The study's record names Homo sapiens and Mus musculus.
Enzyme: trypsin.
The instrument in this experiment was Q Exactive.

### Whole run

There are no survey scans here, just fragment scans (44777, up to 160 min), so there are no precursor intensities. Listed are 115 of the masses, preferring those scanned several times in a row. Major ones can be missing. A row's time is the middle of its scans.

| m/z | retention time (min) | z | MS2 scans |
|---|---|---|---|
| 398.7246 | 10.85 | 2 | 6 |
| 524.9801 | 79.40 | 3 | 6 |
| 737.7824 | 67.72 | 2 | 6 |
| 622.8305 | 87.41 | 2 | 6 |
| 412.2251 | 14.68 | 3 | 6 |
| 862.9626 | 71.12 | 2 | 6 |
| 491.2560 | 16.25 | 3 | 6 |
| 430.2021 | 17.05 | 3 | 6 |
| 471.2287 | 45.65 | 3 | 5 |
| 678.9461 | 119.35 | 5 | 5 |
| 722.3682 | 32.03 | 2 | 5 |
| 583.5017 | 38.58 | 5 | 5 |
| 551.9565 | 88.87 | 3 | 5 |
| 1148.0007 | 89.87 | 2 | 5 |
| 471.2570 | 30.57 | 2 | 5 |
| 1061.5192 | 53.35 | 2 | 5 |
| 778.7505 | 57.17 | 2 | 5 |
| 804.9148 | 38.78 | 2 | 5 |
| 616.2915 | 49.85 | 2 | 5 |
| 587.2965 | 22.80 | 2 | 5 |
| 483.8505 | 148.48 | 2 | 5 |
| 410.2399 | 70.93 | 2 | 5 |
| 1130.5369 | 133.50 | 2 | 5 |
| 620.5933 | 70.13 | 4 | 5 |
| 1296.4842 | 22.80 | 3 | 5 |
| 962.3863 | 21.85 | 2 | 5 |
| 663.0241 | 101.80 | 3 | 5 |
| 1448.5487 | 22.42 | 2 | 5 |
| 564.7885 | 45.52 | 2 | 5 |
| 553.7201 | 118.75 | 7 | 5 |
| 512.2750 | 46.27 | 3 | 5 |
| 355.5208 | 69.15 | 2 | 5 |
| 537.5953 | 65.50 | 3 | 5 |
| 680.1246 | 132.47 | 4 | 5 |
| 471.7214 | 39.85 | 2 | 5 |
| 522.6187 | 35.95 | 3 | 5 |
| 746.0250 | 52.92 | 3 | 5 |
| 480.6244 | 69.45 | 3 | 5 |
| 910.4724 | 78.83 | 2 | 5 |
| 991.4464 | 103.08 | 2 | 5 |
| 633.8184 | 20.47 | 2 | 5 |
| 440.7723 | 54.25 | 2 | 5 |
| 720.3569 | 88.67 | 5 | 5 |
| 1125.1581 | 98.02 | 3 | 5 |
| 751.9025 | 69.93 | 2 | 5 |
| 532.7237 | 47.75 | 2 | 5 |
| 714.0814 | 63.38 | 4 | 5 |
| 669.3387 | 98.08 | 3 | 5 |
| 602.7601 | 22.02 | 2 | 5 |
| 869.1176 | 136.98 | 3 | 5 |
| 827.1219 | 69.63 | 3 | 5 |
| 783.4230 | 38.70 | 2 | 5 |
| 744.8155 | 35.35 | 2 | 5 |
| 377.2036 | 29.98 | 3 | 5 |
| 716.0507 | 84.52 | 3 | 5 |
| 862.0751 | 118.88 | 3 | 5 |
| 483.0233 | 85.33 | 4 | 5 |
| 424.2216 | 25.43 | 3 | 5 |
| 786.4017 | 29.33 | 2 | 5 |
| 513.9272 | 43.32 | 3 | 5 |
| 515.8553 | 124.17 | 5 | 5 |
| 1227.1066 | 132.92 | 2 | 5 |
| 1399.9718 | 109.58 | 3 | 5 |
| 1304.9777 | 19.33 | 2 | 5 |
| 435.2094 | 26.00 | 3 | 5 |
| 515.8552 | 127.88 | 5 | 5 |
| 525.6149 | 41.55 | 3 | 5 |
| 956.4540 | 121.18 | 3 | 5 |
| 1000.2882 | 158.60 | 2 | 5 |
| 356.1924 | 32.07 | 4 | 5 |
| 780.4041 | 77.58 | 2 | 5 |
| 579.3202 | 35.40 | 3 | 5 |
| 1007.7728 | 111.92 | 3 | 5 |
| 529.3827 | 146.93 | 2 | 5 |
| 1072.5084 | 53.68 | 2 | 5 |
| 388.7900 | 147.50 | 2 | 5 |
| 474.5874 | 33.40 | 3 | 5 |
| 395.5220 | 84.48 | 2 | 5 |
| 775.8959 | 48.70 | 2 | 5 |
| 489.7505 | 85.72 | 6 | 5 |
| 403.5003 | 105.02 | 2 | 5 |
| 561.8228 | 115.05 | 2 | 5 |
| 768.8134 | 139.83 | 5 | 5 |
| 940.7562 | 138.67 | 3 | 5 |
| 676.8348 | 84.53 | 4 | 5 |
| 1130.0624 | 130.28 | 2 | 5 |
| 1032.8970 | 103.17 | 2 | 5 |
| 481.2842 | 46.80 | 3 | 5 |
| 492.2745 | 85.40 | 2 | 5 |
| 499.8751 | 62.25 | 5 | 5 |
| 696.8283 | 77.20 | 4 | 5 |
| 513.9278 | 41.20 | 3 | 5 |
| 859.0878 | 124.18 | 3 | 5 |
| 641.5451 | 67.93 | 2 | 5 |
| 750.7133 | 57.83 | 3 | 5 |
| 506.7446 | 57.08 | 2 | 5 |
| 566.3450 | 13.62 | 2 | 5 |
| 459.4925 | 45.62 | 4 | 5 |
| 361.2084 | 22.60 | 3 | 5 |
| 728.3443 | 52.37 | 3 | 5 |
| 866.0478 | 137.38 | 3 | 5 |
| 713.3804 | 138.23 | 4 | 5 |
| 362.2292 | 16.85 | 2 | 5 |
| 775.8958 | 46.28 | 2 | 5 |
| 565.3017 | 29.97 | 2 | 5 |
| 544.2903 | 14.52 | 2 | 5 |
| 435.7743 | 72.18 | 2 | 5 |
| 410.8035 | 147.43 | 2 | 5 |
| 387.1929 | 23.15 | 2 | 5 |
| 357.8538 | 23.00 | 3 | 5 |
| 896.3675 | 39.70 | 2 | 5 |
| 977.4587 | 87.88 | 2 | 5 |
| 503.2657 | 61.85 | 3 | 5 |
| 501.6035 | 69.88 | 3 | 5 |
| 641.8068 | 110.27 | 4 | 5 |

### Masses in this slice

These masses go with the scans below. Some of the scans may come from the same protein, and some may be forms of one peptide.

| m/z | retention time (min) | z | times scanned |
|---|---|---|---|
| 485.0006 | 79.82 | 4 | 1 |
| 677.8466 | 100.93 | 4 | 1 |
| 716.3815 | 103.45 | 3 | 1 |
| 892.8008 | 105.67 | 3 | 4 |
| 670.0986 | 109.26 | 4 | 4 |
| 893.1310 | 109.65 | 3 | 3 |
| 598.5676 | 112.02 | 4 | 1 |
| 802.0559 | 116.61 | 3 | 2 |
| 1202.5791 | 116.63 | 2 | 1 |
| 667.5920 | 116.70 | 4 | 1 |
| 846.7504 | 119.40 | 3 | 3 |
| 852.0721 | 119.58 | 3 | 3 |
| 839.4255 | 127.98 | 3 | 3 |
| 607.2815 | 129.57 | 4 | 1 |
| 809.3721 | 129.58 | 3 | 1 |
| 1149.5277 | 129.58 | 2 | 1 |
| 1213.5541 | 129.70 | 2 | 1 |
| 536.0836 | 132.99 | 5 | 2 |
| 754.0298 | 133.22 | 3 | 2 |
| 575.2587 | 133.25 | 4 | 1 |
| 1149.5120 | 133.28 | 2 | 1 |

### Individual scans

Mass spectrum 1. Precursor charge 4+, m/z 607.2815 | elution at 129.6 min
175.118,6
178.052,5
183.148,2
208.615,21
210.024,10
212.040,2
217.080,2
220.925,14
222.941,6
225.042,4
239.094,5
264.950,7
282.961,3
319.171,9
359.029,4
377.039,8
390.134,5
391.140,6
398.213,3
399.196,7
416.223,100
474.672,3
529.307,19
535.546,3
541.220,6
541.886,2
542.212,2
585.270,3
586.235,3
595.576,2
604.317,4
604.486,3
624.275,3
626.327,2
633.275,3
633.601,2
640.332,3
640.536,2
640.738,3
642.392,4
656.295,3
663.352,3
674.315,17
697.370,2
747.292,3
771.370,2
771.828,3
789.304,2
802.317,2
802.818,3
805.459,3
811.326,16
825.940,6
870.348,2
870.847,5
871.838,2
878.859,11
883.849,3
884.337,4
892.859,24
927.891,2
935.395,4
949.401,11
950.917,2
Likeliest peptide: KGLEMDPIDC(+57.02)TPPEYILPGSR plus a calcium ion in place of two protons (+37.947 Da), site not determined
Probability correct: 40%
Runners-up: none close
Assignments: 416.223 (y4), 892.859 (b15^2+), 208.615 (y4^2+), 529.307 (y5), 674.315 (b6), 811.326 (b14^2+), 949.401 (b16^2+), 319.171 (y3), 399.196 (y4-NH3), 175.118 (y1), 642.392 (y6), 805.459 (y7), 771.828 (y13^2+), 883.849 (b15-H2O^2+), 802.818 (b14-NH3^2+), 398.213 (y4-H2O), 802.317 (b14-H2O^2+), 771.370 (b7)

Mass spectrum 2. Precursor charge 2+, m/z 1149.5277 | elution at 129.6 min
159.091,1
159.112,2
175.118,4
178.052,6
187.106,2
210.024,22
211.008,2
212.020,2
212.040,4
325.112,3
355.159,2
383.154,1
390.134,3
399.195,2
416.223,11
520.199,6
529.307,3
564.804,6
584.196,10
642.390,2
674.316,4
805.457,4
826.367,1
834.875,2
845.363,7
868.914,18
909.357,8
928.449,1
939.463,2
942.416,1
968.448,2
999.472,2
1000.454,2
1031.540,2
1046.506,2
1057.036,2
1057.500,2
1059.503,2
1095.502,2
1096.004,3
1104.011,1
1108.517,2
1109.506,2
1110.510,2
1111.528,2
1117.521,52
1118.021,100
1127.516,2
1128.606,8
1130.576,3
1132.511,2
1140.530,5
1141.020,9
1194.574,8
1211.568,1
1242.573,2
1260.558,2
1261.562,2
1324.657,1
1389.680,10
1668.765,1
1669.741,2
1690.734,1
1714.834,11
Likeliest peptide: GLEM(+15.99)DPIDC(+57.02)TPPEYILPGSR and a sodium ion in place of a proton (+21.982 Da), position not fixed by the fragments
Probability correct: 40%
Runners-up: none close
Assignments: 1118.021 (prec-CH4SO^2+ isotope), 1117.521 (prec-CH4SO^2+), 1714.834 (y15), 416.223 (y4), 1389.680 (y12), 584.196 (b5), 1128.606 (y10), 909.357 (b8), 845.363 (b8-CH4SO), 520.199 (b5-CH4SO), 564.804 (y10^2+), 175.118 (y1), 805.457 (y7), 529.307 (y5), 1031.540 (y9), 399.195 (y4-NH3), 642.390 (y6)

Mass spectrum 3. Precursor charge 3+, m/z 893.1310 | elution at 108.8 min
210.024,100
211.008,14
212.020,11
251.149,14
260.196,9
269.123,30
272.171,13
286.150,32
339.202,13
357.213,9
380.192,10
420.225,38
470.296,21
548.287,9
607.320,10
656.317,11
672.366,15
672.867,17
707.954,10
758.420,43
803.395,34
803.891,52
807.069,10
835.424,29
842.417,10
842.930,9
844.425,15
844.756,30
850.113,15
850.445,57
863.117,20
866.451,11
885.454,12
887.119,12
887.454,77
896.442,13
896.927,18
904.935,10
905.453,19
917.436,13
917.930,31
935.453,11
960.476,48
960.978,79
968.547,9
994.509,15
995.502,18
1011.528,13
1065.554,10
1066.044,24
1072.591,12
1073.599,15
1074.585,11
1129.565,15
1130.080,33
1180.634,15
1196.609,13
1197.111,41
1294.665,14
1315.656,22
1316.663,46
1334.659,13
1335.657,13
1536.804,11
Likeliest peptide: ERPLC(+57.02)PLQPQN(+0.98)RDWKPLQC(+57.02)LK
Probability correct: 95%
Runners-up: none close
Assignments: 960.978 (b15^2+ isotope), 887.454 (prec-NH3^3+), 803.891 (b13^2+ isotope), 960.476 (b15^2+), 758.420 (y6), 420.225 (y3), 803.395 (b13^2+), 286.150 (b2), 269.123 (b2-NH3), 672.867 (y10^2+ isotope), 850.113 (y20^3+), 1073.599 (y8 isotope), 1129.565 (b18^2+), 672.366 (y10^2+), 994.509 (b8), 339.202 (int(PLQ)), 1011.528 (y16^2+), 1335.657 (b11 isotope), 1196.609 (y19^2+), 1334.659 (b11), 887.119 (prec-H2O^3+), 1072.591 (y8), 866.451 (b7), 656.317 (b5), 1065.554 (b17^2+), 548.287 (y4), 260.196 (y2)

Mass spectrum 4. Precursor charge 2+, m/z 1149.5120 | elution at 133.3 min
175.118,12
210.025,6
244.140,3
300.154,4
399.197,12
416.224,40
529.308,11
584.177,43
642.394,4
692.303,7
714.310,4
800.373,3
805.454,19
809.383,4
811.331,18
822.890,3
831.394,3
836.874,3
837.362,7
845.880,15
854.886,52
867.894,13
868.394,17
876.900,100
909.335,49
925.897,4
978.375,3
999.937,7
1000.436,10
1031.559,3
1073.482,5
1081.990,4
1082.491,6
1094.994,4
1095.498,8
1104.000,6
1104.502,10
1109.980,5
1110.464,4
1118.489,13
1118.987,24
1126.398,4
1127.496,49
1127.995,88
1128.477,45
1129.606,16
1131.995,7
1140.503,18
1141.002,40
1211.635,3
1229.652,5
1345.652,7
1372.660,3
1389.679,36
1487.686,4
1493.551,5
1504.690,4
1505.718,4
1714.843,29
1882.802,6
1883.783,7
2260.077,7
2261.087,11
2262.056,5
Likeliest peptide: GLEMDPIDC(+57.02)TPPEYILPGSR with a potassium ion in place of a proton (+37.956 Da); the site is not settled
Probability correct: 90%
Runners-up: none close
Assignments: 909.335 (b8), 584.177 (b5), 416.224 (y4), 1141.002 (prec-NH3^2+), 1389.679 (y12), 1714.843 (y15), 805.454 (y7), 1140.503 (prec-H2O^2+), 175.118 (y1), 399.197 (y4-NH3), 529.308 (y5), 1000.436 (y17^2+ isotope), 999.937 (y17^2+), 1882.802 (b16), 1229.652 (y11), 1493.551 (b13), 1487.686 (y13-NH3), 925.897 (y16-NH3^2+), 300.154 (b3), 642.394 (y6), 1211.635 (y11-H2O), 1031.559 (y9), 1372.660 (y12-NH3), 244.140 (y2-H2O)

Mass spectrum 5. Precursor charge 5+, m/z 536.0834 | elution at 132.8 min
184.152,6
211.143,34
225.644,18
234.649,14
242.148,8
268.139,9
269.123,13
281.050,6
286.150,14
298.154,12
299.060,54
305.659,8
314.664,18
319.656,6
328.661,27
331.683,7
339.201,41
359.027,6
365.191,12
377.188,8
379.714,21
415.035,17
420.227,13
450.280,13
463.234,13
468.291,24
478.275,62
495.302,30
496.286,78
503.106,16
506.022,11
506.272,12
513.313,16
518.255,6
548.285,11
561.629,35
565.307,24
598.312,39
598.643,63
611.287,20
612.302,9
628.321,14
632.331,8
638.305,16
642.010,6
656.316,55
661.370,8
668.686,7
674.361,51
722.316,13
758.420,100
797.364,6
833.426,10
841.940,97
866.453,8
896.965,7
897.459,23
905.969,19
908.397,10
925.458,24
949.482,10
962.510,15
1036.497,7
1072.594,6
Compared with scan 3, this peptide measures about 0.99 Da lighter. Recurring here: scan 3's b2, b5, b7, y3, y4, y6 and y8.
Likeliest peptide: ERPLC(+57.02)PLQPQNRDWKPLQC(+57.02)LK
Probability correct: 99%
Runners-up: none close
Assignments: 758.420 (y6), 841.940 (y13^2+), 496.286 (b4), 478.275 (b4-H2O), 656.316 (b5), 674.361 (y16^3+), 339.201 (int(PLQ)), 561.629 (y13^3+), 211.143 (int(PL)), 328.661 (b5^2+), 468.291 (a4), 897.459 (y14-NH3^2+), 379.714 (y6^2+), 611.287 (int(PQNRD)), 905.969 (y14^2+), 638.305 (b5-H2O), 962.510 (y15^2+), 628.321 (a5), 286.150 (b2), 269.123 (b2-NH3), 420.227 (y3), 365.191 (b3-H2O), 548.285 (y4), 833.426 (y13-NH3^2+), 268.139 (b2-H2O), 242.148 (int(LQ)), 661.370 (y5), 866.453 (b7), 377.188 (b6^2+), 896.965 (y14-H2O^2+), 1072.594 (y8), 642.010 (y15^3+), 319.656 (b5-H2O^2+), 797.364 (int(PQNRDW))

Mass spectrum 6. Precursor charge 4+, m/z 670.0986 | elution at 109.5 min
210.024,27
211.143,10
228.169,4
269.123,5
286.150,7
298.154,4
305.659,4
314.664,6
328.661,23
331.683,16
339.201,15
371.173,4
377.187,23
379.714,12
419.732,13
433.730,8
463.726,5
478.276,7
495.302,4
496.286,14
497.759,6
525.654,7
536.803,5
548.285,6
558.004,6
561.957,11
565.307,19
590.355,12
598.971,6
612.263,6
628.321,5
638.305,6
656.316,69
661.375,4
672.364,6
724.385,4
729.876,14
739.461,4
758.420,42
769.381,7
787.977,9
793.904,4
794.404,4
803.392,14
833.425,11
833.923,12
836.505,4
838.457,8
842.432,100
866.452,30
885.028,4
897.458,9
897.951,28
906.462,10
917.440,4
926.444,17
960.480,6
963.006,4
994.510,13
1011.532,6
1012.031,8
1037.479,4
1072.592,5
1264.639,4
The same neutral mass as scan 3, in a different charge state. Shared peaks include scan 3's b8, b13^2+, b15^2+, y4, y6, y8, y10^2+ and y16^2+.
Likeliest peptide: ERPLC(+57.02)PLQPQN(+0.98)RDWKPLQC(+57.02)LK
Probability correct: 95%
Runners-up: none close
Assignments: 842.432 (y13^2+), 656.316 (b5), 758.420 (y6), 866.452 (b7), 897.951 (y14-NH3^2+), 377.187 (b6^2+), 328.661 (b5^2+), 339.201 (int(PLQ)), 729.876 (y11^2+), 496.286 (b4), 803.392 (b13^2+), 994.510 (b8), 833.923 (y13-NH3^2+), 379.714 (y6^2+), 833.425 (y13-H2O^2+), 561.957 (y13^3+), 906.462 (y14^2+), 211.143 (int(PL)), 897.458 (y14-H2O^2+), 1012.031 (y16^2+ isotope), 433.730 (b7^2+), 838.457 (a7), 478.276 (b4-H2O), 286.150 (b2), 497.759 (b8^2+), 672.364 (y10^2+), 960.480 (b15^2+), 548.285 (y4), 638.305 (b5-H2O), 1011.532 (y16^2+), 1072.592 (y8), 269.123 (b2-NH3), 628.321 (a5), 536.803 (y8^2+), 371.173 (int(PLC(+57.02))), 794.404 (y12^2+ isotope), 963.006 (y15^2+), 793.904 (y12^2+)

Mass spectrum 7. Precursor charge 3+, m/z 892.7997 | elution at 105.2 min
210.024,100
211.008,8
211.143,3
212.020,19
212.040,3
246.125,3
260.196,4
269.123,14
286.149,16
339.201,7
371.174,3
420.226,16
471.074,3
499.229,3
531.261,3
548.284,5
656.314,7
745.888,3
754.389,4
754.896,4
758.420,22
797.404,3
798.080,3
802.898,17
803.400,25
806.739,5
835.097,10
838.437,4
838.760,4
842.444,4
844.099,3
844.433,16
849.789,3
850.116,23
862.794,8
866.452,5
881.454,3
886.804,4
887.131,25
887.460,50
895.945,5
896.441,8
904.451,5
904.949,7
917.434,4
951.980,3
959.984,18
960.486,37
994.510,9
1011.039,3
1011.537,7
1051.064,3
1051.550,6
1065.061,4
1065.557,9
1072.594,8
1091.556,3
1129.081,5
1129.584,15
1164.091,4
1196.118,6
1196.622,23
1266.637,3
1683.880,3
The same neutral mass as scan 5, at another charge, but 28 min earlier. The peaks in common include that scan's b2, b5, b7, y3, y4, y6 and y8.
Likeliest peptide: ERPLC(+57.02)PLQPQNRDWKPLQC(+57.02)LK
Probability correct: 99%
Runners-up: none close
Assignments: 960.486 (b15^2+ isotope), 803.400 (b13^2+ isotope), 758.420 (y6), 959.984 (b15^2+), 802.898 (b13^2+), 286.149 (b2), 420.226 (y3), 269.123 (b2-NH3), 1065.557 (b17^2+ isotope), 994.510 (b8), 1072.594 (y8), 896.441 (b14^2+ isotope), 656.314 (b5), 339.201 (int(PLQ)), 1011.537 (y16^2+ isotope), 1196.118 (y19^2+), 1129.081 (b18^2+), 895.945 (b14^2+), 548.284 (y4), 866.452 (b7), 1065.061 (b17^2+), 260.196 (y2), 371.174 (int(PLC(+57.02))), 1011.039 (y16^2+), 499.229 (int(C(+57.02)PLQ)), 1091.556 (b9), 531.261 (y4-NH3)

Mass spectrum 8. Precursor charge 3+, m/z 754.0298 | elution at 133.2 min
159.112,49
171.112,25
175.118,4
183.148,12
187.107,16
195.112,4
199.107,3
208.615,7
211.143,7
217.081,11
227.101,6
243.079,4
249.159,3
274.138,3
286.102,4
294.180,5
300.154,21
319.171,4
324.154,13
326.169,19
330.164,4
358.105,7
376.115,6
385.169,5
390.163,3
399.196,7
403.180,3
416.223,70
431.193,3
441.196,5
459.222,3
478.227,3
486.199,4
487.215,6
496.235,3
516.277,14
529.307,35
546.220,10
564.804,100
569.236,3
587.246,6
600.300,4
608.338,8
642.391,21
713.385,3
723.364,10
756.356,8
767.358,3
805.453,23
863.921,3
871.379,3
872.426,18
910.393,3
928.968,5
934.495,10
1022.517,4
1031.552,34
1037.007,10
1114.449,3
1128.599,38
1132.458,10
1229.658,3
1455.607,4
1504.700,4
Relative to scan 4, this peptide measures about 37.94 Da lighter. Shared peaks include scan 4's b3, y1, y4, y5, y6, y7 and y9. Shifted by that mass: that scan's b8 to 871.379, b13 to 1455.607.
Likeliest peptide: GLEMDPIDC(+57.02)TPPEYILPGSR
Probability correct: 99%
Runners-up: none close
Assignments: 564.804 (y10^2+), 416.223 (y4), 1128.599 (y10), 529.307 (y5), 1031.552 (y9), 171.112 (b2), 805.453 (y7), 642.391 (y6), 300.154 (b3), 326.169 (int(DPI)), 516.277 (y9^2+), 324.154 (int(PPE)), 183.148 (int(PI-CO)), 546.220 (b5), 1132.458 (b10), 934.495 (y8), 756.356 (b7), 208.615 (y4^2+), 399.196 (y4-NH3), 211.143 (int(PI)), 358.105 (int(EMD-H2O)), 587.246 (int(PIDC(+57.02)T)), 227.101 (int(PE)), 376.115 (int(EMD)), 487.215 (int(PPEY)), 441.196 (int(DPID)), 600.300 (int(PPEYI)), 195.112 (int(PP)), 1504.700 (y13), 175.118 (y1), 319.171 (y3), 1455.607 (b13), 486.199 (int(PIDC(+57.02))), 431.193 (b4), 871.379 (b8), 1114.449 (b10-H2O), 390.163 (int(PEY)), 713.385 (int(PPEYIL)), 199.107 (int(TP))

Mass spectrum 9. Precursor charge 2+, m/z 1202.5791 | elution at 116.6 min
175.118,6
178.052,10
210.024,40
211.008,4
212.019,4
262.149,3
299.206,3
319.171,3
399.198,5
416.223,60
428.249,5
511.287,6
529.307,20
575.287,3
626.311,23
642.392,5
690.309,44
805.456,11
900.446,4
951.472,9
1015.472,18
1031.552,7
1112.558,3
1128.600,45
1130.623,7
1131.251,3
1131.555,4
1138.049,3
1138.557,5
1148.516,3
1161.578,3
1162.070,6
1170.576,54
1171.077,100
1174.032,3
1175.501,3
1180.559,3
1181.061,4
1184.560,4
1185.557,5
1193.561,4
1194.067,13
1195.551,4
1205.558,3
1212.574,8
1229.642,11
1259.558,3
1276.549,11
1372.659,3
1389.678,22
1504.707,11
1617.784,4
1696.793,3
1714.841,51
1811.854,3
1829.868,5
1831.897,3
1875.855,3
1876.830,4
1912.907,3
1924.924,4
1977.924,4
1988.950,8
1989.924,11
Compared with scan 8, the neutral mass is about 144.08 Da heavier. The peaks in common include that scan's y3, y4, y5, y6, y7, y9, y10 and y13. Shifted by that mass: that scan's b5 to 690.309 (b6 here), b7 to 900.446 (b8 here), b8 to 1015.472 (b9 here), b10 to 1276.549 (b11 here).
Likeliest peptide: KGLEM(+15.99)DPIDC(+57.02)TPPEYILPGSR
Probability correct: 99%
Runners-up: none close
Assignments: 1171.077 (prec-CH4SO^2+ isotope), 416.223 (y4), 1170.576 (prec-CH4SO^2+), 1714.841 (y15), 1128.600 (y10), 690.309 (b6), 626.311 (b6-CH4SO), 1389.678 (y12), 529.307 (y5), 1015.472 (b9), 1194.067 (prec-NH3^2+), 805.456 (y7), 1276.549 (b11), 1229.642 (y11), 1504.707 (y13), 951.472 (b9-CH4SO), 1031.552 (y9), 511.287 (b5-CH4SO), 175.118 (y1), 1829.868 (y16), 428.249 (b4), 642.392 (y6), 399.198 (y4-NH3), 900.446 (b8), 1193.561 (prec-H2O^2+), 1924.924 (b17-CH4SO), 1617.784 (y14), 1175.501 (b10), 299.206 (b3), 262.149 (y2), 1875.855 (b16), 575.287 (b5), 1811.854 (y16-H2O), 1372.659 (y12-NH3), 319.171 (y3), 1912.907 (y17-CH4SO)

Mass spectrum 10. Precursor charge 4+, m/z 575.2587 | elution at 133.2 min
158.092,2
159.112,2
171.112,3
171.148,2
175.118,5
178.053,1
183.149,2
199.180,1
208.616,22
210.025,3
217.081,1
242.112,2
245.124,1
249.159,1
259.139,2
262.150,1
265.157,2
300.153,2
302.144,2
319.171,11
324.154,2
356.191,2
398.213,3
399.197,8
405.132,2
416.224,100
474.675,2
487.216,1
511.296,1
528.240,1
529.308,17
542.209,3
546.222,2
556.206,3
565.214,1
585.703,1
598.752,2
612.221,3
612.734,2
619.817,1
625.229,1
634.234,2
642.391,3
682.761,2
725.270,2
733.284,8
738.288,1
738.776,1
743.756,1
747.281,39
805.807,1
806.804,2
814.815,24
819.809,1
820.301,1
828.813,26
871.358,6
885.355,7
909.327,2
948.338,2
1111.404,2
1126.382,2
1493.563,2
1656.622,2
Compared with scan 8, the neutral mass is about 37.94 Da heavier. Shared peaks include scan 8's b3, b5, y1, y3, y4, y4^2+, y5 and y6. Moved by the same mass: that scan's b8 to 909.327, b13 to 1493.563.
Likeliest peptide: GLEMDPIDC(+57.02)TPPEYILPGSR with a calcium ion in place of two protons (+37.947 Da); the site is not settled
Probability correct: 90%
Runners-up: none close
Assignments: 416.224 (y4), 208.616 (y4^2+), 529.308 (y5), 319.171 (y3), 399.197 (y4-NH3), 175.118 (y1), 642.391 (y6), 171.112 (b2), 398.213 (y4-H2O), 265.157 (y5^2+), 1493.563 (b13), 324.154 (int(PPE)), 1656.622 (b14), 158.092 (y1-NH3), 546.222 (b5), 300.153 (b3), 302.144 (y3-NH3), 909.327 (b8), 242.112 (int(PGS)), 262.150 (y2), 487.216 (int(PPEY)), 245.124 (y2-NH3), 511.296 (y5-H2O)

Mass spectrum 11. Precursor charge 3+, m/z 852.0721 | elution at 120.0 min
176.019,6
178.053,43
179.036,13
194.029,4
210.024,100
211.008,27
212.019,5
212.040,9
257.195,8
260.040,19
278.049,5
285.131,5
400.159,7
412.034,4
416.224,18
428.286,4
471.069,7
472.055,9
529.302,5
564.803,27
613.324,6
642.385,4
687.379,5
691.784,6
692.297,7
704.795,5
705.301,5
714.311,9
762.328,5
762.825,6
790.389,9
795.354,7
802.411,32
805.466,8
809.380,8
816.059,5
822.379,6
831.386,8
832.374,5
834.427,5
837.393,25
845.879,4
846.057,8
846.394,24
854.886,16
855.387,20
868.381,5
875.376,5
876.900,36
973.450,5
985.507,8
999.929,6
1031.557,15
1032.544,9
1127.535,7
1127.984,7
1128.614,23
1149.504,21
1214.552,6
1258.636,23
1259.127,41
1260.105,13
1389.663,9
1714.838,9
Relative to scan 10, the neutral mass is about 256.19 Da heavier. The peaks in common include scan 10's y4, y5 and y6. Moved by the same mass: scan 10's b5 to 802.411 (b7 here).
Likeliest peptide: KKGLEMDPIDC(+57.02)TPPEYILPGSR with a calcium ion in place of two protons (+37.947 Da); the site is not settled
Probability correct: 90%
Runners-up: none close
Assignments: 876.900 (y15^2+), 802.411 (b7), 564.803 (y10^2+), 846.394 (prec-NH3^3+), 1128.614 (y10), 1149.504 (y20^2+), 416.224 (y4), 1031.557 (y9), 1389.663 (y12), 846.057 (prec-H2O^3+), 805.466 (y7), 257.195 (b2), 999.929 (y17^2+), 762.825 (y13-H2O^2+), 529.302 (y5), 762.328 (b13^2+), 875.376 (b15^2+), 687.379 (b6), 705.301 (b12-NH3^2+), 868.381 (y15-NH3^2+), 704.795 (b12-H2O^2+), 642.385 (y6)

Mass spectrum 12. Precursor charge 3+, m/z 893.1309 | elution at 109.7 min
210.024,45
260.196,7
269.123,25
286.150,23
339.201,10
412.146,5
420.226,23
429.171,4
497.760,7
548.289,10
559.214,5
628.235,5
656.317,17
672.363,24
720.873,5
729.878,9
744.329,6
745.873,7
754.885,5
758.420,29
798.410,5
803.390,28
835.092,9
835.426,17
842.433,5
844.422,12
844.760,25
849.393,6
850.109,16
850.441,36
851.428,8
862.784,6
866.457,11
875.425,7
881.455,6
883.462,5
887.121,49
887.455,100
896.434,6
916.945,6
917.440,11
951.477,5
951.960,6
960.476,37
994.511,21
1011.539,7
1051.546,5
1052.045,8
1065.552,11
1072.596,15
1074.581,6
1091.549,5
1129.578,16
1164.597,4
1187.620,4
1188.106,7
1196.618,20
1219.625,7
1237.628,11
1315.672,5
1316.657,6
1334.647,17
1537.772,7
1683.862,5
The same precursor as scan 3. Shared peaks include that scan's y3, y4, y6, y8, y10^2+, y16^2+, y19^2+ and y20^3+.
Likeliest peptide: ERPLC(+57.02)PLQPQN(+0.98)RDWKPLQC(+57.02)LK
Probability correct: 99%
Runners-up: none close
Assignments: 887.455 (prec-NH3^3+), 887.121 (prec-H2O^3+), 960.476 (b15^2+), 850.441 (y20^3+ isotope), 758.420 (y6), 803.390 (b13^2+), 269.123 (b2-NH3), 672.363 (y10^2+), 420.226 (y3), 286.150 (b2), 994.511 (b8), 1196.618 (y19^2+), 656.317 (b5), 1334.647 (b11), 1129.578 (b18^2+), 850.109 (y20^3+), 1072.596 (y8), 866.457 (b7), 1065.552 (b17^2+), 548.289 (y4), 339.201 (int(PLQ)), 729.878 (y11^2+), 1219.625 (b10), 1011.539 (y16^2+), 497.760 (b8^2+), 1188.106 (y19-NH3^2+), 260.196 (y2), 745.873 (b12^2+), 951.960 (b15-NH3^2+), 896.434 (b14^2+), 1683.862 (y13), 1091.549 (b9), 842.433 (y13^2+), 720.873 (y11-H2O^2+), 951.477 (b15-H2O^2+), 1187.620 (y9)

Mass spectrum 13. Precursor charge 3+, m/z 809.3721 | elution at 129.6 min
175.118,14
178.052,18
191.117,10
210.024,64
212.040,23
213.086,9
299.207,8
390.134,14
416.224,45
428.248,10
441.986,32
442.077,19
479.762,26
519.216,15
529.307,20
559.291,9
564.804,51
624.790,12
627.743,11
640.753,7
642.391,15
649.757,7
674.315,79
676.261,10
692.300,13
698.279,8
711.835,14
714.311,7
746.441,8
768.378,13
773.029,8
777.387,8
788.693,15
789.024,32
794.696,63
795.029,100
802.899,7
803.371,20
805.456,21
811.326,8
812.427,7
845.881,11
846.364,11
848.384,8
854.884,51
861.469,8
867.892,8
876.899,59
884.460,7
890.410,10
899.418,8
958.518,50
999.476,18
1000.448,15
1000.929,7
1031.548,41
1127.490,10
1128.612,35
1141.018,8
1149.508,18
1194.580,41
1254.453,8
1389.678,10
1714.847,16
Relative to scan 10, the neutral mass is about 128.09 Da heavier. The peaks in common include that scan's y1, y4, y5 and y6. Shifted by that mass: scan 10's b2 to 299.207 (b3 here), b3 to 428.248 (b4 here), b5 to 674.315 (b6 here).
Likeliest peptide: KGLEMDPIDC(+57.02)TPPEYILPGSR, carrying a calcium ion in place of two protons (+37.947 Da) at an undetermined site
Probability correct: 90%
Runners-up: none close
Assignments: 674.315 (b6), 876.899 (y15^2+), 564.804 (y10^2+), 416.224 (y4), 1031.548 (y9), 805.456 (y7), 529.307 (y5), 803.371 (prec-H2O^3+), 1149.508 (y20^2+), 642.391 (y6), 519.216 (b9^2+), 175.118 (y1), 1389.678 (y12), 428.248 (b4), 559.291 (b5), 698.279 (b12^2+), 867.892 (y15-H2O^2+), 299.207 (b3), 811.326 (b14^2+), 649.757 (b11^2+), 884.460 (b8), 640.753 (b11-H2O^2+)

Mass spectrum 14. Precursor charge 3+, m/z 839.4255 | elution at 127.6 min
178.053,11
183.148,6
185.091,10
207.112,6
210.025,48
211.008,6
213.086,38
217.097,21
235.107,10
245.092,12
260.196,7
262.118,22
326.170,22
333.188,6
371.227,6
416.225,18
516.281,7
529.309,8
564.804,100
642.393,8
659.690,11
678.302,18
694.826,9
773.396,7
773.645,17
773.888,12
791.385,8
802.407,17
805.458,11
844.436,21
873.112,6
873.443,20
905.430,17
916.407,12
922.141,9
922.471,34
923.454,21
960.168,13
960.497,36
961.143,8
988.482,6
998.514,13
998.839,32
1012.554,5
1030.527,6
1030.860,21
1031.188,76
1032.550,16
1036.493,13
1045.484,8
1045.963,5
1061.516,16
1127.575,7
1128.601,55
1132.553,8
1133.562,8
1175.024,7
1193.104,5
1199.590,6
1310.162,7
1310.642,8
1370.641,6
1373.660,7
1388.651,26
Relative to scan 11, the neutral mass is about 37.94 Da lighter. Shared peaks include scan 11's b7, y4, y5, y6, y7, y10 and y10^2+.
Likeliest peptide: KKGLEMDPIDC(+57.02)TPPEYILPGSR
Probability correct: 90%
Runners-up: none close
Assignments: 564.804 (y10^2+), 1128.601 (y10), 1388.651 (b12), 326.170 (int(DPI)), 416.225 (y4), 802.407 (b7), 805.458 (y7), 694.826 (b12^2+), 1045.484 (y18^2+), 529.309 (y5), 642.393 (y6), 1127.575 (b10), 516.281 (y9^2+), 1370.641 (b12-H2O), 1012.554 (b9)

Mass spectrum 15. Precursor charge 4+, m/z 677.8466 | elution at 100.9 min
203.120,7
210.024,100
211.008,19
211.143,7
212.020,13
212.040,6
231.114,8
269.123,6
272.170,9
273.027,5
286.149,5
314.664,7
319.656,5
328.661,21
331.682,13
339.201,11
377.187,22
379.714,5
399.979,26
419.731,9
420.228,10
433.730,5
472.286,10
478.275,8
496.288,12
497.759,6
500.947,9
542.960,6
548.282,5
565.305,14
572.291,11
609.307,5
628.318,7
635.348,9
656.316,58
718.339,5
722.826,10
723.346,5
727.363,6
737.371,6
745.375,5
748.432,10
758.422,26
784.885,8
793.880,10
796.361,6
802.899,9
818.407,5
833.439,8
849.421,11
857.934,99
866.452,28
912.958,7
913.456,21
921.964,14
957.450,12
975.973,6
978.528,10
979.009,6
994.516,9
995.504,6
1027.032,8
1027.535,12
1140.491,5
Against scan 5, the neutral mass is about 31.98 Da heavier. Shared peaks include scan 5's b5, b5^2+, b6^2+, b7, y3, y4, y6 and y6^2+. Moved by the same mass, divided by the ion's charge: scan 5's y13^2+ to 857.934, y13^3+ to 572.291, y14^2+ to 921.964.
Likeliest peptide: ERPLC(+57.02)PLQPQNRDW(+31.99)KPLQC(+57.02)LK
Probability correct: 85%
Runners-up: none close
Assignments: 857.934 (y13^2+), 656.316 (b5), 866.452 (b7), 758.422 (y6), 377.187 (b6^2+), 913.456 (y14-NH3^2+), 328.661 (b5^2+), 921.964 (y14^2+), 1027.535 (y16^2+ isotope), 496.288 (b4), 572.291 (y13^3+), 849.421 (b7-NH3), 339.201 (int(PLQ)), 420.228 (y3), 802.899 (b13^2+), 994.516 (b8), 1027.032 (y16^2+), 478.275 (b4-H2O), 912.958 (y14-H2O^2+), 628.318 (a5), 211.143 (int(PL)), 497.759 (b8^2+), 975.973 (b15^2+), 269.123 (b2-NH3), 548.282 (y4), 319.656 (b5-H2O^2+), 286.149 (b2), 379.714 (y6^2+), 433.730 (b7^2+)

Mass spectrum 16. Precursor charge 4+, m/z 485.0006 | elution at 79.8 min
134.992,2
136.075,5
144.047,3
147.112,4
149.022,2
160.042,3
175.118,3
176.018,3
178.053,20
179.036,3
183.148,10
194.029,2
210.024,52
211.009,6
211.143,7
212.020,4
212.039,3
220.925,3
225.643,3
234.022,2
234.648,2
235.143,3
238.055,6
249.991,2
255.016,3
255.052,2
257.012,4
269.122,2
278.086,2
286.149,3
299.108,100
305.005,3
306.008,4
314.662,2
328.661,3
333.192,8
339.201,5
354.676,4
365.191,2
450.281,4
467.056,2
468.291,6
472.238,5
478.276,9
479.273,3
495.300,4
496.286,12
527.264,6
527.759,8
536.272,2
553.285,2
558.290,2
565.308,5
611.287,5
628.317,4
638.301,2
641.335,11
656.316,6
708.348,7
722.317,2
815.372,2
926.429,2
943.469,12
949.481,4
Compared with scan 7, the neutral mass is about 739.40 Da lighter. Recurring here: that scan's b2 and b5. Shifted by that mass, divided by the ion's charge: scan 7's y8 to 333.192 (y2 here), y16^2+ to 641.335 (y10^2+ here).
Likeliest peptide: ERPLC(+57.02)PLQPQNRDWK
Probability correct: 99%
Runners-up: none close
Assignments: 943.469 (y7), 496.286 (b4), 641.335 (y10^2+), 478.276 (b4-H2O), 527.759 (y8-NH3^2+), 333.192 (y2), 527.264 (y8-H2O^2+), 656.316 (b5), 468.291 (a4), 339.201 (int(PLQ)), 472.238 (y7^2+), 611.287 (int(PQNRD)), 147.112 (y1), 628.317 (a5), 286.149 (b2), 328.661 (b5^2+), 269.122 (b2-NH3), 536.272 (y8^2+), 638.301 (b5-H2O), 365.191 (b3-H2O)

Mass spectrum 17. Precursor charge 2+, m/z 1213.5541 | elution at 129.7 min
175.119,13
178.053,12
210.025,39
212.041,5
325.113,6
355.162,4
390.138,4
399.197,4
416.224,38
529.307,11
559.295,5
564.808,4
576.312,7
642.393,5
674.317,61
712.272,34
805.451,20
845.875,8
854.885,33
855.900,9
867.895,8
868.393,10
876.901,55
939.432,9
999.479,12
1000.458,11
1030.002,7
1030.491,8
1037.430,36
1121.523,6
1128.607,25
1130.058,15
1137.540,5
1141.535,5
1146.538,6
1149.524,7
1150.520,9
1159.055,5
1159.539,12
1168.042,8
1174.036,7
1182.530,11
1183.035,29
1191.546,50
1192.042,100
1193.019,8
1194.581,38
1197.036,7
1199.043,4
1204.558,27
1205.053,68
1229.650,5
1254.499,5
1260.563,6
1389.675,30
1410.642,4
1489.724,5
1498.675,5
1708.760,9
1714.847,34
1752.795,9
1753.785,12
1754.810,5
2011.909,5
Same neutral mass as scan 13, in a different charge state and at about the same time. A modification may sit on another residue here, which would move the fragments between the two sites. The peaks in common include scan 13's y1, y4, y5, y6, y7, y10^2+, y12 and y20^2+.
Likeliest peptide: KGLEMDPIDC(+57.02)TPPEYILPGSR, carrying a calcium ion in place of two protons (+37.947 Da) at an undetermined site
Probability correct: 90%
Runners-up: none close
Assignments: 1205.053 (prec-NH3^2+), 416.224 (y4), 1037.430 (b9), 712.272 (b6), 1714.847 (y15), 1389.675 (y12), 1204.558 (prec-H2O^2+), 1128.607 (y10), 805.451 (y7), 175.119 (y1), 529.307 (y5), 1149.524 (y20^2+), 642.393 (y6), 1229.650 (y11), 559.295 (b5), 399.197 (y4-NH3), 564.808 (y10^2+)

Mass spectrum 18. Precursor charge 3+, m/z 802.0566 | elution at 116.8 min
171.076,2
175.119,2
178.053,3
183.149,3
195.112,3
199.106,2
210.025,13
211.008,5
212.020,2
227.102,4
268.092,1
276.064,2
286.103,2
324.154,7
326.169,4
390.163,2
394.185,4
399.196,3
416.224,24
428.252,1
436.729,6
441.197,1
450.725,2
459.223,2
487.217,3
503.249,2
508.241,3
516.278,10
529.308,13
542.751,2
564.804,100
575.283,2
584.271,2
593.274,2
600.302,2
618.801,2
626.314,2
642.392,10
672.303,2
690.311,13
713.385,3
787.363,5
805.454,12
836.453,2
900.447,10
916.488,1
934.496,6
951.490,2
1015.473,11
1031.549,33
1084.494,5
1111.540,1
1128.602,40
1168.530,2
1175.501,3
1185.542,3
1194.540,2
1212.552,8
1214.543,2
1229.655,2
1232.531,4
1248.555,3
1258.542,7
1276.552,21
The same neutral mass as scan 9, in a different charge state and at about the same time. The peaks in common include that scan's y1, y4, y5, y6, y7, y9, y10 and y11.
Likeliest peptide: KGLEM(+15.99)DPIDC(+57.02)TPPEYILPGSR
Probability correct: 99%
Runners-up: none close
Assignments: 564.804 (y10^2+), 1128.602 (y10), 1031.549 (y9), 416.224 (y4), 1276.552 (b11), 690.311 (b6), 529.308 (y5), 805.454 (y7), 1015.473 (b9), 900.447 (b8), 642.392 (y6), 516.278 (y9^2+), 1212.552 (b11-CH4SO), 324.154 (int(PPE)), 1258.542 (b11-H2O), 934.496 (y8), 787.363 (b7), 326.169 (int(DPI)), 394.185 (b7^2+), 227.102 (int(PE)), 508.241 (b9^2+), 487.217 (int(PPEY)), 1175.501 (b10), 195.112 (int(PP)), 1248.555 (a11), 399.196 (y4-NH3), 713.385 (int(PPEYIL)), 600.302 (int(PPEYI)), 575.283 (b5), 390.163 (int(PEY)), 175.119 (y1), 626.314 (b6-CH4SO), 450.725 (b8^2+), 836.453 (b8-CH4SO), 199.106 (int(TP)), 1229.655 (y11), 503.249 (int(PEYI)), 276.064 (int(DC(+57.02))), 672.303 (b6-H2O), 441.197 (int(DPID)), 916.488 (y8-H2O), 428.252 (b4)

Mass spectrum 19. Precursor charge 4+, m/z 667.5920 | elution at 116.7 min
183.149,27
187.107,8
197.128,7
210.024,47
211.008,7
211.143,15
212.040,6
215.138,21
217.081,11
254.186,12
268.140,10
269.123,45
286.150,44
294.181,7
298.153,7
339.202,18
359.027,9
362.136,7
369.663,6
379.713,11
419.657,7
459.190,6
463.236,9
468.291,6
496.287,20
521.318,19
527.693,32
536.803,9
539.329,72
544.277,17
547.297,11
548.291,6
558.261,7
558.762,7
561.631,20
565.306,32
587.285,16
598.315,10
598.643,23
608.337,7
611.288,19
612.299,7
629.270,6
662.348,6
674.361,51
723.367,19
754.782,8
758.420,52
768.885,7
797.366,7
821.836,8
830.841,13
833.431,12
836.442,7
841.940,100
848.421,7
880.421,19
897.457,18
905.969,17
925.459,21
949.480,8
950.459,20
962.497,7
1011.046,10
Likeliest peptide: ERPLC(+47.98)PLQPQNRDWKPLQC(+57.02)LK
Probability correct: 40%
Runners-up: none close
Assignments: 841.940 (y13^2+), 758.420 (y6), 674.361 (y16^3+), 269.123 (b2-NH3), 286.150 (b2), 496.287 (b4), 561.631 (y13^3+), 611.288 (int(PQNRD)), 897.457 (y14-NH3^2+), 339.202 (int(PLQ)), 905.969 (y14^2+), 833.431 (y13-NH3^2+), 379.713 (y6^2+), 268.140 (b2-H2O), 1011.046 (y16^2+), 536.803 (y8^2+), 362.136 (int(PLC(+47.98))), 797.366 (int(PQNRDW)), 548.291 (y4), 459.190 (int(PLC(+47.98)P)), 468.291 (a4), 629.270 (b5-H2O)

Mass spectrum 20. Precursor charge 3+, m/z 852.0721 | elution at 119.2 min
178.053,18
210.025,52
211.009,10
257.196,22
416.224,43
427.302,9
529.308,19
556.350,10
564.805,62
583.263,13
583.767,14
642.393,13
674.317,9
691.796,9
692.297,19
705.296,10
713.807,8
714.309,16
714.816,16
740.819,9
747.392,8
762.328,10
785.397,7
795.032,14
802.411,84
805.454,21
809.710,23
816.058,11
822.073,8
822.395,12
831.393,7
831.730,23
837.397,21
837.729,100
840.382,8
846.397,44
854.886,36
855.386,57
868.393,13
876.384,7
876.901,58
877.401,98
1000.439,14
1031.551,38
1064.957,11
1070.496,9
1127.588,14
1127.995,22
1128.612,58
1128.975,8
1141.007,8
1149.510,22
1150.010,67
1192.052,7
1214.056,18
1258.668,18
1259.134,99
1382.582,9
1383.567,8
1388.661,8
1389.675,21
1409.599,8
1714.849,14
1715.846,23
Same precursor as scan 11. The peaks in common include that scan's y6, y7, y9, y10, y10^2+, y12, y15^2+ and y20^2+.
Likeliest peptide: KKGLEMDPIDC(+57.02)TPPEYILPGSR + a calcium ion in place of two protons (+37.947 Da) (site open)
Probability correct: 90%
Runners-up: none close
Assignments: 877.401 (y15^2+ isotope), 802.411 (b7), 564.805 (y10^2+), 1128.612 (y10), 876.901 (y15^2+), 846.397 (prec-NH3^3+), 416.224 (y4), 1031.551 (y9), 257.196 (b2), 1149.510 (y20^2+), 1389.675 (y12), 805.454 (y7), 529.308 (y5), 583.767 (b10^2+ isotope), 583.263 (b10^2+), 868.393 (y15-NH3^2+), 642.393 (y6), 705.296 (b12-NH3^2+), 556.350 (b5), 762.328 (b13^2+), 427.302 (b4), 713.807 (b12^2+)

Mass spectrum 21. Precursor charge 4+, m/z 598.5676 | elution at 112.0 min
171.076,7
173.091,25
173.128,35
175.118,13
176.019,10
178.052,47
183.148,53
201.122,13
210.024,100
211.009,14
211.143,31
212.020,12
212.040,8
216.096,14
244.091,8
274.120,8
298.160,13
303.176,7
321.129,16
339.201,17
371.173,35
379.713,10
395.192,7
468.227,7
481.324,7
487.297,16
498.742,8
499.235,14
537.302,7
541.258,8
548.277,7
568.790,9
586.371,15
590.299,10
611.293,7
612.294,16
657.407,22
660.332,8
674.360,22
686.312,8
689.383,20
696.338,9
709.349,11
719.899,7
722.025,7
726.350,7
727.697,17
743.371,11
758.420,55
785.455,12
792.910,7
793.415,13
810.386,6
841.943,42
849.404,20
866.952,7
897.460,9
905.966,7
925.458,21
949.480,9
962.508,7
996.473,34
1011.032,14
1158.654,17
Relative to scan 7, this peptide measures about 285.14 Da lighter. The peaks in common include scan 7's y4, y6 and y16^2+. Moved by the same mass, divided by the ion's charge: that scan's b5 to 371.173 (b3 here), b13^2+ to 660.332 (b11^2+ here).
Likeliest peptide: PLC(+57.02)PLQPQNRDWKPLQC(+57.02)LK
Probability correct: 99%
Runners-up: none close
Assignments: 758.420 (y6), 183.148 (a2), 841.943 (y13^2+), 371.173 (b3), 211.143 (b2), 674.360 (y16^3+), 727.697 (y17^3+), 339.201 (int(PLQ)), 1011.032 (y16^2+), 499.235 (int(C(+57.02)PLQ)), 793.415 (y12^2+), 379.713 (y6^2+), 897.460 (y14-NH3^2+), 660.332 (b11^2+), 468.227 (b4), 905.966 (y14^2+), 962.508 (y15^2+), 548.277 (y4)

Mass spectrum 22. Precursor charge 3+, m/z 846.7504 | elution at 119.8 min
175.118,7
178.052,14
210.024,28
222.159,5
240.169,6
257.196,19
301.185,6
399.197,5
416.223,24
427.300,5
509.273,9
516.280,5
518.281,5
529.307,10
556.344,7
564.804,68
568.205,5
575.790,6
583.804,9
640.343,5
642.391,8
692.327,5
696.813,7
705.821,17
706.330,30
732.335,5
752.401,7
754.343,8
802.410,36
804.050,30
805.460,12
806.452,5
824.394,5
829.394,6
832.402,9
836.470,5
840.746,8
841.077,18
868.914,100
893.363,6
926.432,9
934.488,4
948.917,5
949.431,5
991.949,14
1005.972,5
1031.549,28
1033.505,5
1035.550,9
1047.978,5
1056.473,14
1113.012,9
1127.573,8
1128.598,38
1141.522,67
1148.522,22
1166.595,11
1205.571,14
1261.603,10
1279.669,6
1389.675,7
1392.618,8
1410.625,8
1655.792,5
Against scan 14, the neutral mass is about 21.97 Da heavier. The peaks in common include that scan's b7, y4, y5, y6, y7, y9^2+, y10 and y10^2+. Shifted by that mass, divided by the ion's charge: that scan's b12 to 1410.625, b12^2+ to 705.821, y18^2+ to 1056.473.
Likeliest peptide: KKGLEMDPIDC(+57.02)TPPEYILPGSR and a sodium ion in place of a proton (+21.982 Da), position not fixed by the fragments
Probability correct: 90%
Runners-up: none close
Assignments: 868.914 (y15^2+), 564.804 (y10^2+), 1141.522 (y20^2+), 1128.598 (y10), 802.410 (b7), 804.050 (y21^3+), 1031.549 (y9), 416.223 (y4), 257.196 (b2), 841.077 (prec-NH3^3+), 705.821 (b12^2+), 1056.473 (y18^2+), 991.949 (y17^2+), 1205.571 (y21^2+), 805.460 (y7), 529.307 (y5), 926.432 (y16^2+), 1113.012 (y19^2+), 1410.625 (b12), 642.391 (y6), 1392.618 (b12-H2O), 840.746 (prec-H2O^3+), 754.343 (b13^2+), 1389.675 (y12), 696.813 (b12-H2O^2+), 175.118 (y1), 556.344 (b5), 240.169 (b2-NH3), 516.280 (y9^2+), 948.917 (b16^2+), 427.300 (b4), 399.197 (y4-NH3), 934.488 (y8)

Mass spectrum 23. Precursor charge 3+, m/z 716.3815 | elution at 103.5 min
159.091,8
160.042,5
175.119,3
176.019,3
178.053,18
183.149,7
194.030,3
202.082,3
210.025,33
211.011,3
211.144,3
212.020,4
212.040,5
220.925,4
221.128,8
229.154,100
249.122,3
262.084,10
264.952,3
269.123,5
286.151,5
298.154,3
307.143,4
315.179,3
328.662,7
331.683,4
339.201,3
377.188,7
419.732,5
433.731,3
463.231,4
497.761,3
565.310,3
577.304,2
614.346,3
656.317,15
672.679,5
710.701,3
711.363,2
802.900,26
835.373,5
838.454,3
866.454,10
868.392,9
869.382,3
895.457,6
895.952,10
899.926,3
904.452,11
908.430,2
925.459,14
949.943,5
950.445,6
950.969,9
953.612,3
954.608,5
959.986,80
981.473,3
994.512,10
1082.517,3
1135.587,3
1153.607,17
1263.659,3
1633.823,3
Compared with scan 16, this peptide measures about 210.15 Da heavier. Shared peaks include scan 16's b2, b5 and b5^2+. Shifted by that mass, divided by the ion's charge: scan 16's y7 to 1153.607 (y9 here), y7^2+ to 577.304 (y9^2+ here).
Likeliest peptide: ERPLC(+57.02)PLQPQNRDWKPL
Probability correct: 99%
Runners-up: none close
Assignments: 229.154 (y2), 959.986 (b15^2+), 802.900 (b13^2+), 1153.607 (y9), 656.317 (b5), 866.454 (b7), 994.512 (b8), 159.091 (immonium W), 377.188 (b6^2+), 328.662 (b5^2+), 286.151 (b2), 269.123 (b2-NH3), 710.701 (prec-NH3^3+), 339.201 (int(PLQ)), 1263.659 (y10-H2O), 433.731 (b7^2+), 1633.823 (y13-H2O), 211.144 (y2-H2O), 315.179 (int(WK)), 838.454 (a7), 497.761 (b8^2+), 577.304 (y9^2+)

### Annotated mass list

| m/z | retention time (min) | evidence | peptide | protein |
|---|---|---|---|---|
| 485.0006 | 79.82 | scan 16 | ERPLC(+57.02)PLQPQNRDWK | Cluh |
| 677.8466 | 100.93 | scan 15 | ERPLC(+57.02)PLQPQNRDW(+31.99)KPLQC(+57.02)LK | Cluh |
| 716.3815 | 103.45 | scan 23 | ERPLC(+57.02)PLQPQNRDWKPL | Cluh |
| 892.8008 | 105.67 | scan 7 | ERPLC(+57.02)PLQPQNRDWKPLQC(+57.02)LK | Cluh |
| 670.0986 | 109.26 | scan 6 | ERPLC(+57.02)PLQPQN(+0.98)RDWKPLQC(+57.02)LK | Cluh |
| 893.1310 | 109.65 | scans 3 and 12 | ERPLC(+57.02)PLQPQN(+0.98)RDWKPLQC(+57.02)LK | Cluh |
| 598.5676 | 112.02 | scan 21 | PLC(+57.02)PLQPQNRDWKPLQC(+57.02)LK | Cluh |
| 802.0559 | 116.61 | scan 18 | KGLEM(+15.99)DPIDC(+57.02)TPPEYILPGSR | Cluh |
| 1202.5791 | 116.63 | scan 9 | KGLEM(+15.99)DPIDC(+57.02)TPPEYILPGSR | Cluh |
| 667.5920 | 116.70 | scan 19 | ERPLC(+47.98)PLQPQNRDWKPLQC(+57.02)LK (only a guess) | Cluh, if the peptide is right |
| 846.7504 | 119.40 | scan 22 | KKGLEMDPIDC(+57.02)TPPEYILPGSR, carrying a sodium ion in place of a proton (+21.982 Da) at an undetermined site | Cluh |
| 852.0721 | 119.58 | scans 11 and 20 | KKGLEMDPIDC(+57.02)TPPEYILPGSR with a calcium ion in place of two protons (+37.947 Da) (unlocalised) | Cluh |
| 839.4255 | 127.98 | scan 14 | KKGLEMDPIDC(+57.02)TPPEYILPGSR | Cluh |
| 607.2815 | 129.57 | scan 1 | KGLEMDPIDC(+57.02)TPPEYILPGSR with a calcium ion in place of two protons (+37.947 Da); the site is not settled (only a guess) | Cluh, if the peptide is right |
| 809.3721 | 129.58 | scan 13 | KGLEMDPIDC(+57.02)TPPEYILPGSR and a calcium ion in place of two protons (+37.947 Da), position not fixed by the fragments | Cluh |
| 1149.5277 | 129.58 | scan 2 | GLEM(+15.99)DPIDC(+57.02)TPPEYILPGSR + a sodium ion in place of a proton (+21.982 Da) (site open) (only a guess) | Cluh, if the peptide is right |
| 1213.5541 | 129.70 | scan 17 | KGLEMDPIDC(+57.02)TPPEYILPGSR with a calcium ion in place of two protons (+37.947 Da); the site is not settled | Cluh |
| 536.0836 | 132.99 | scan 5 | ERPLC(+57.02)PLQPQNRDWKPLQC(+57.02)LK | Cluh |
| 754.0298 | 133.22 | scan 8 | GLEMDPIDC(+57.02)TPPEYILPGSR | Cluh |
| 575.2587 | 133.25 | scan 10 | GLEMDPIDC(+57.02)TPPEYILPGSR, carrying a calcium ion in place of two protons (+37.947 Da) at an undetermined site | Cluh |
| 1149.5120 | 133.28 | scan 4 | GLEMDPIDC(+57.02)TPPEYILPGSR with a potassium ion in place of a proton (+37.956 Da) (unlocalised) | Cluh |

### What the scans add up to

- Scans 3, 4, 5, 6, 7, 8, 9, 10, 11, 12, 13, 14, 15, 16, 17, 18, 20, 21, 22 and 23: 7 peptides of Clustered mitochondria protein homolog (Cluh, Q5SW19, Mus musculus). These scans cover residues 174-216 of its 1315 residues. Scans 1, 2 and 19 may belong here too.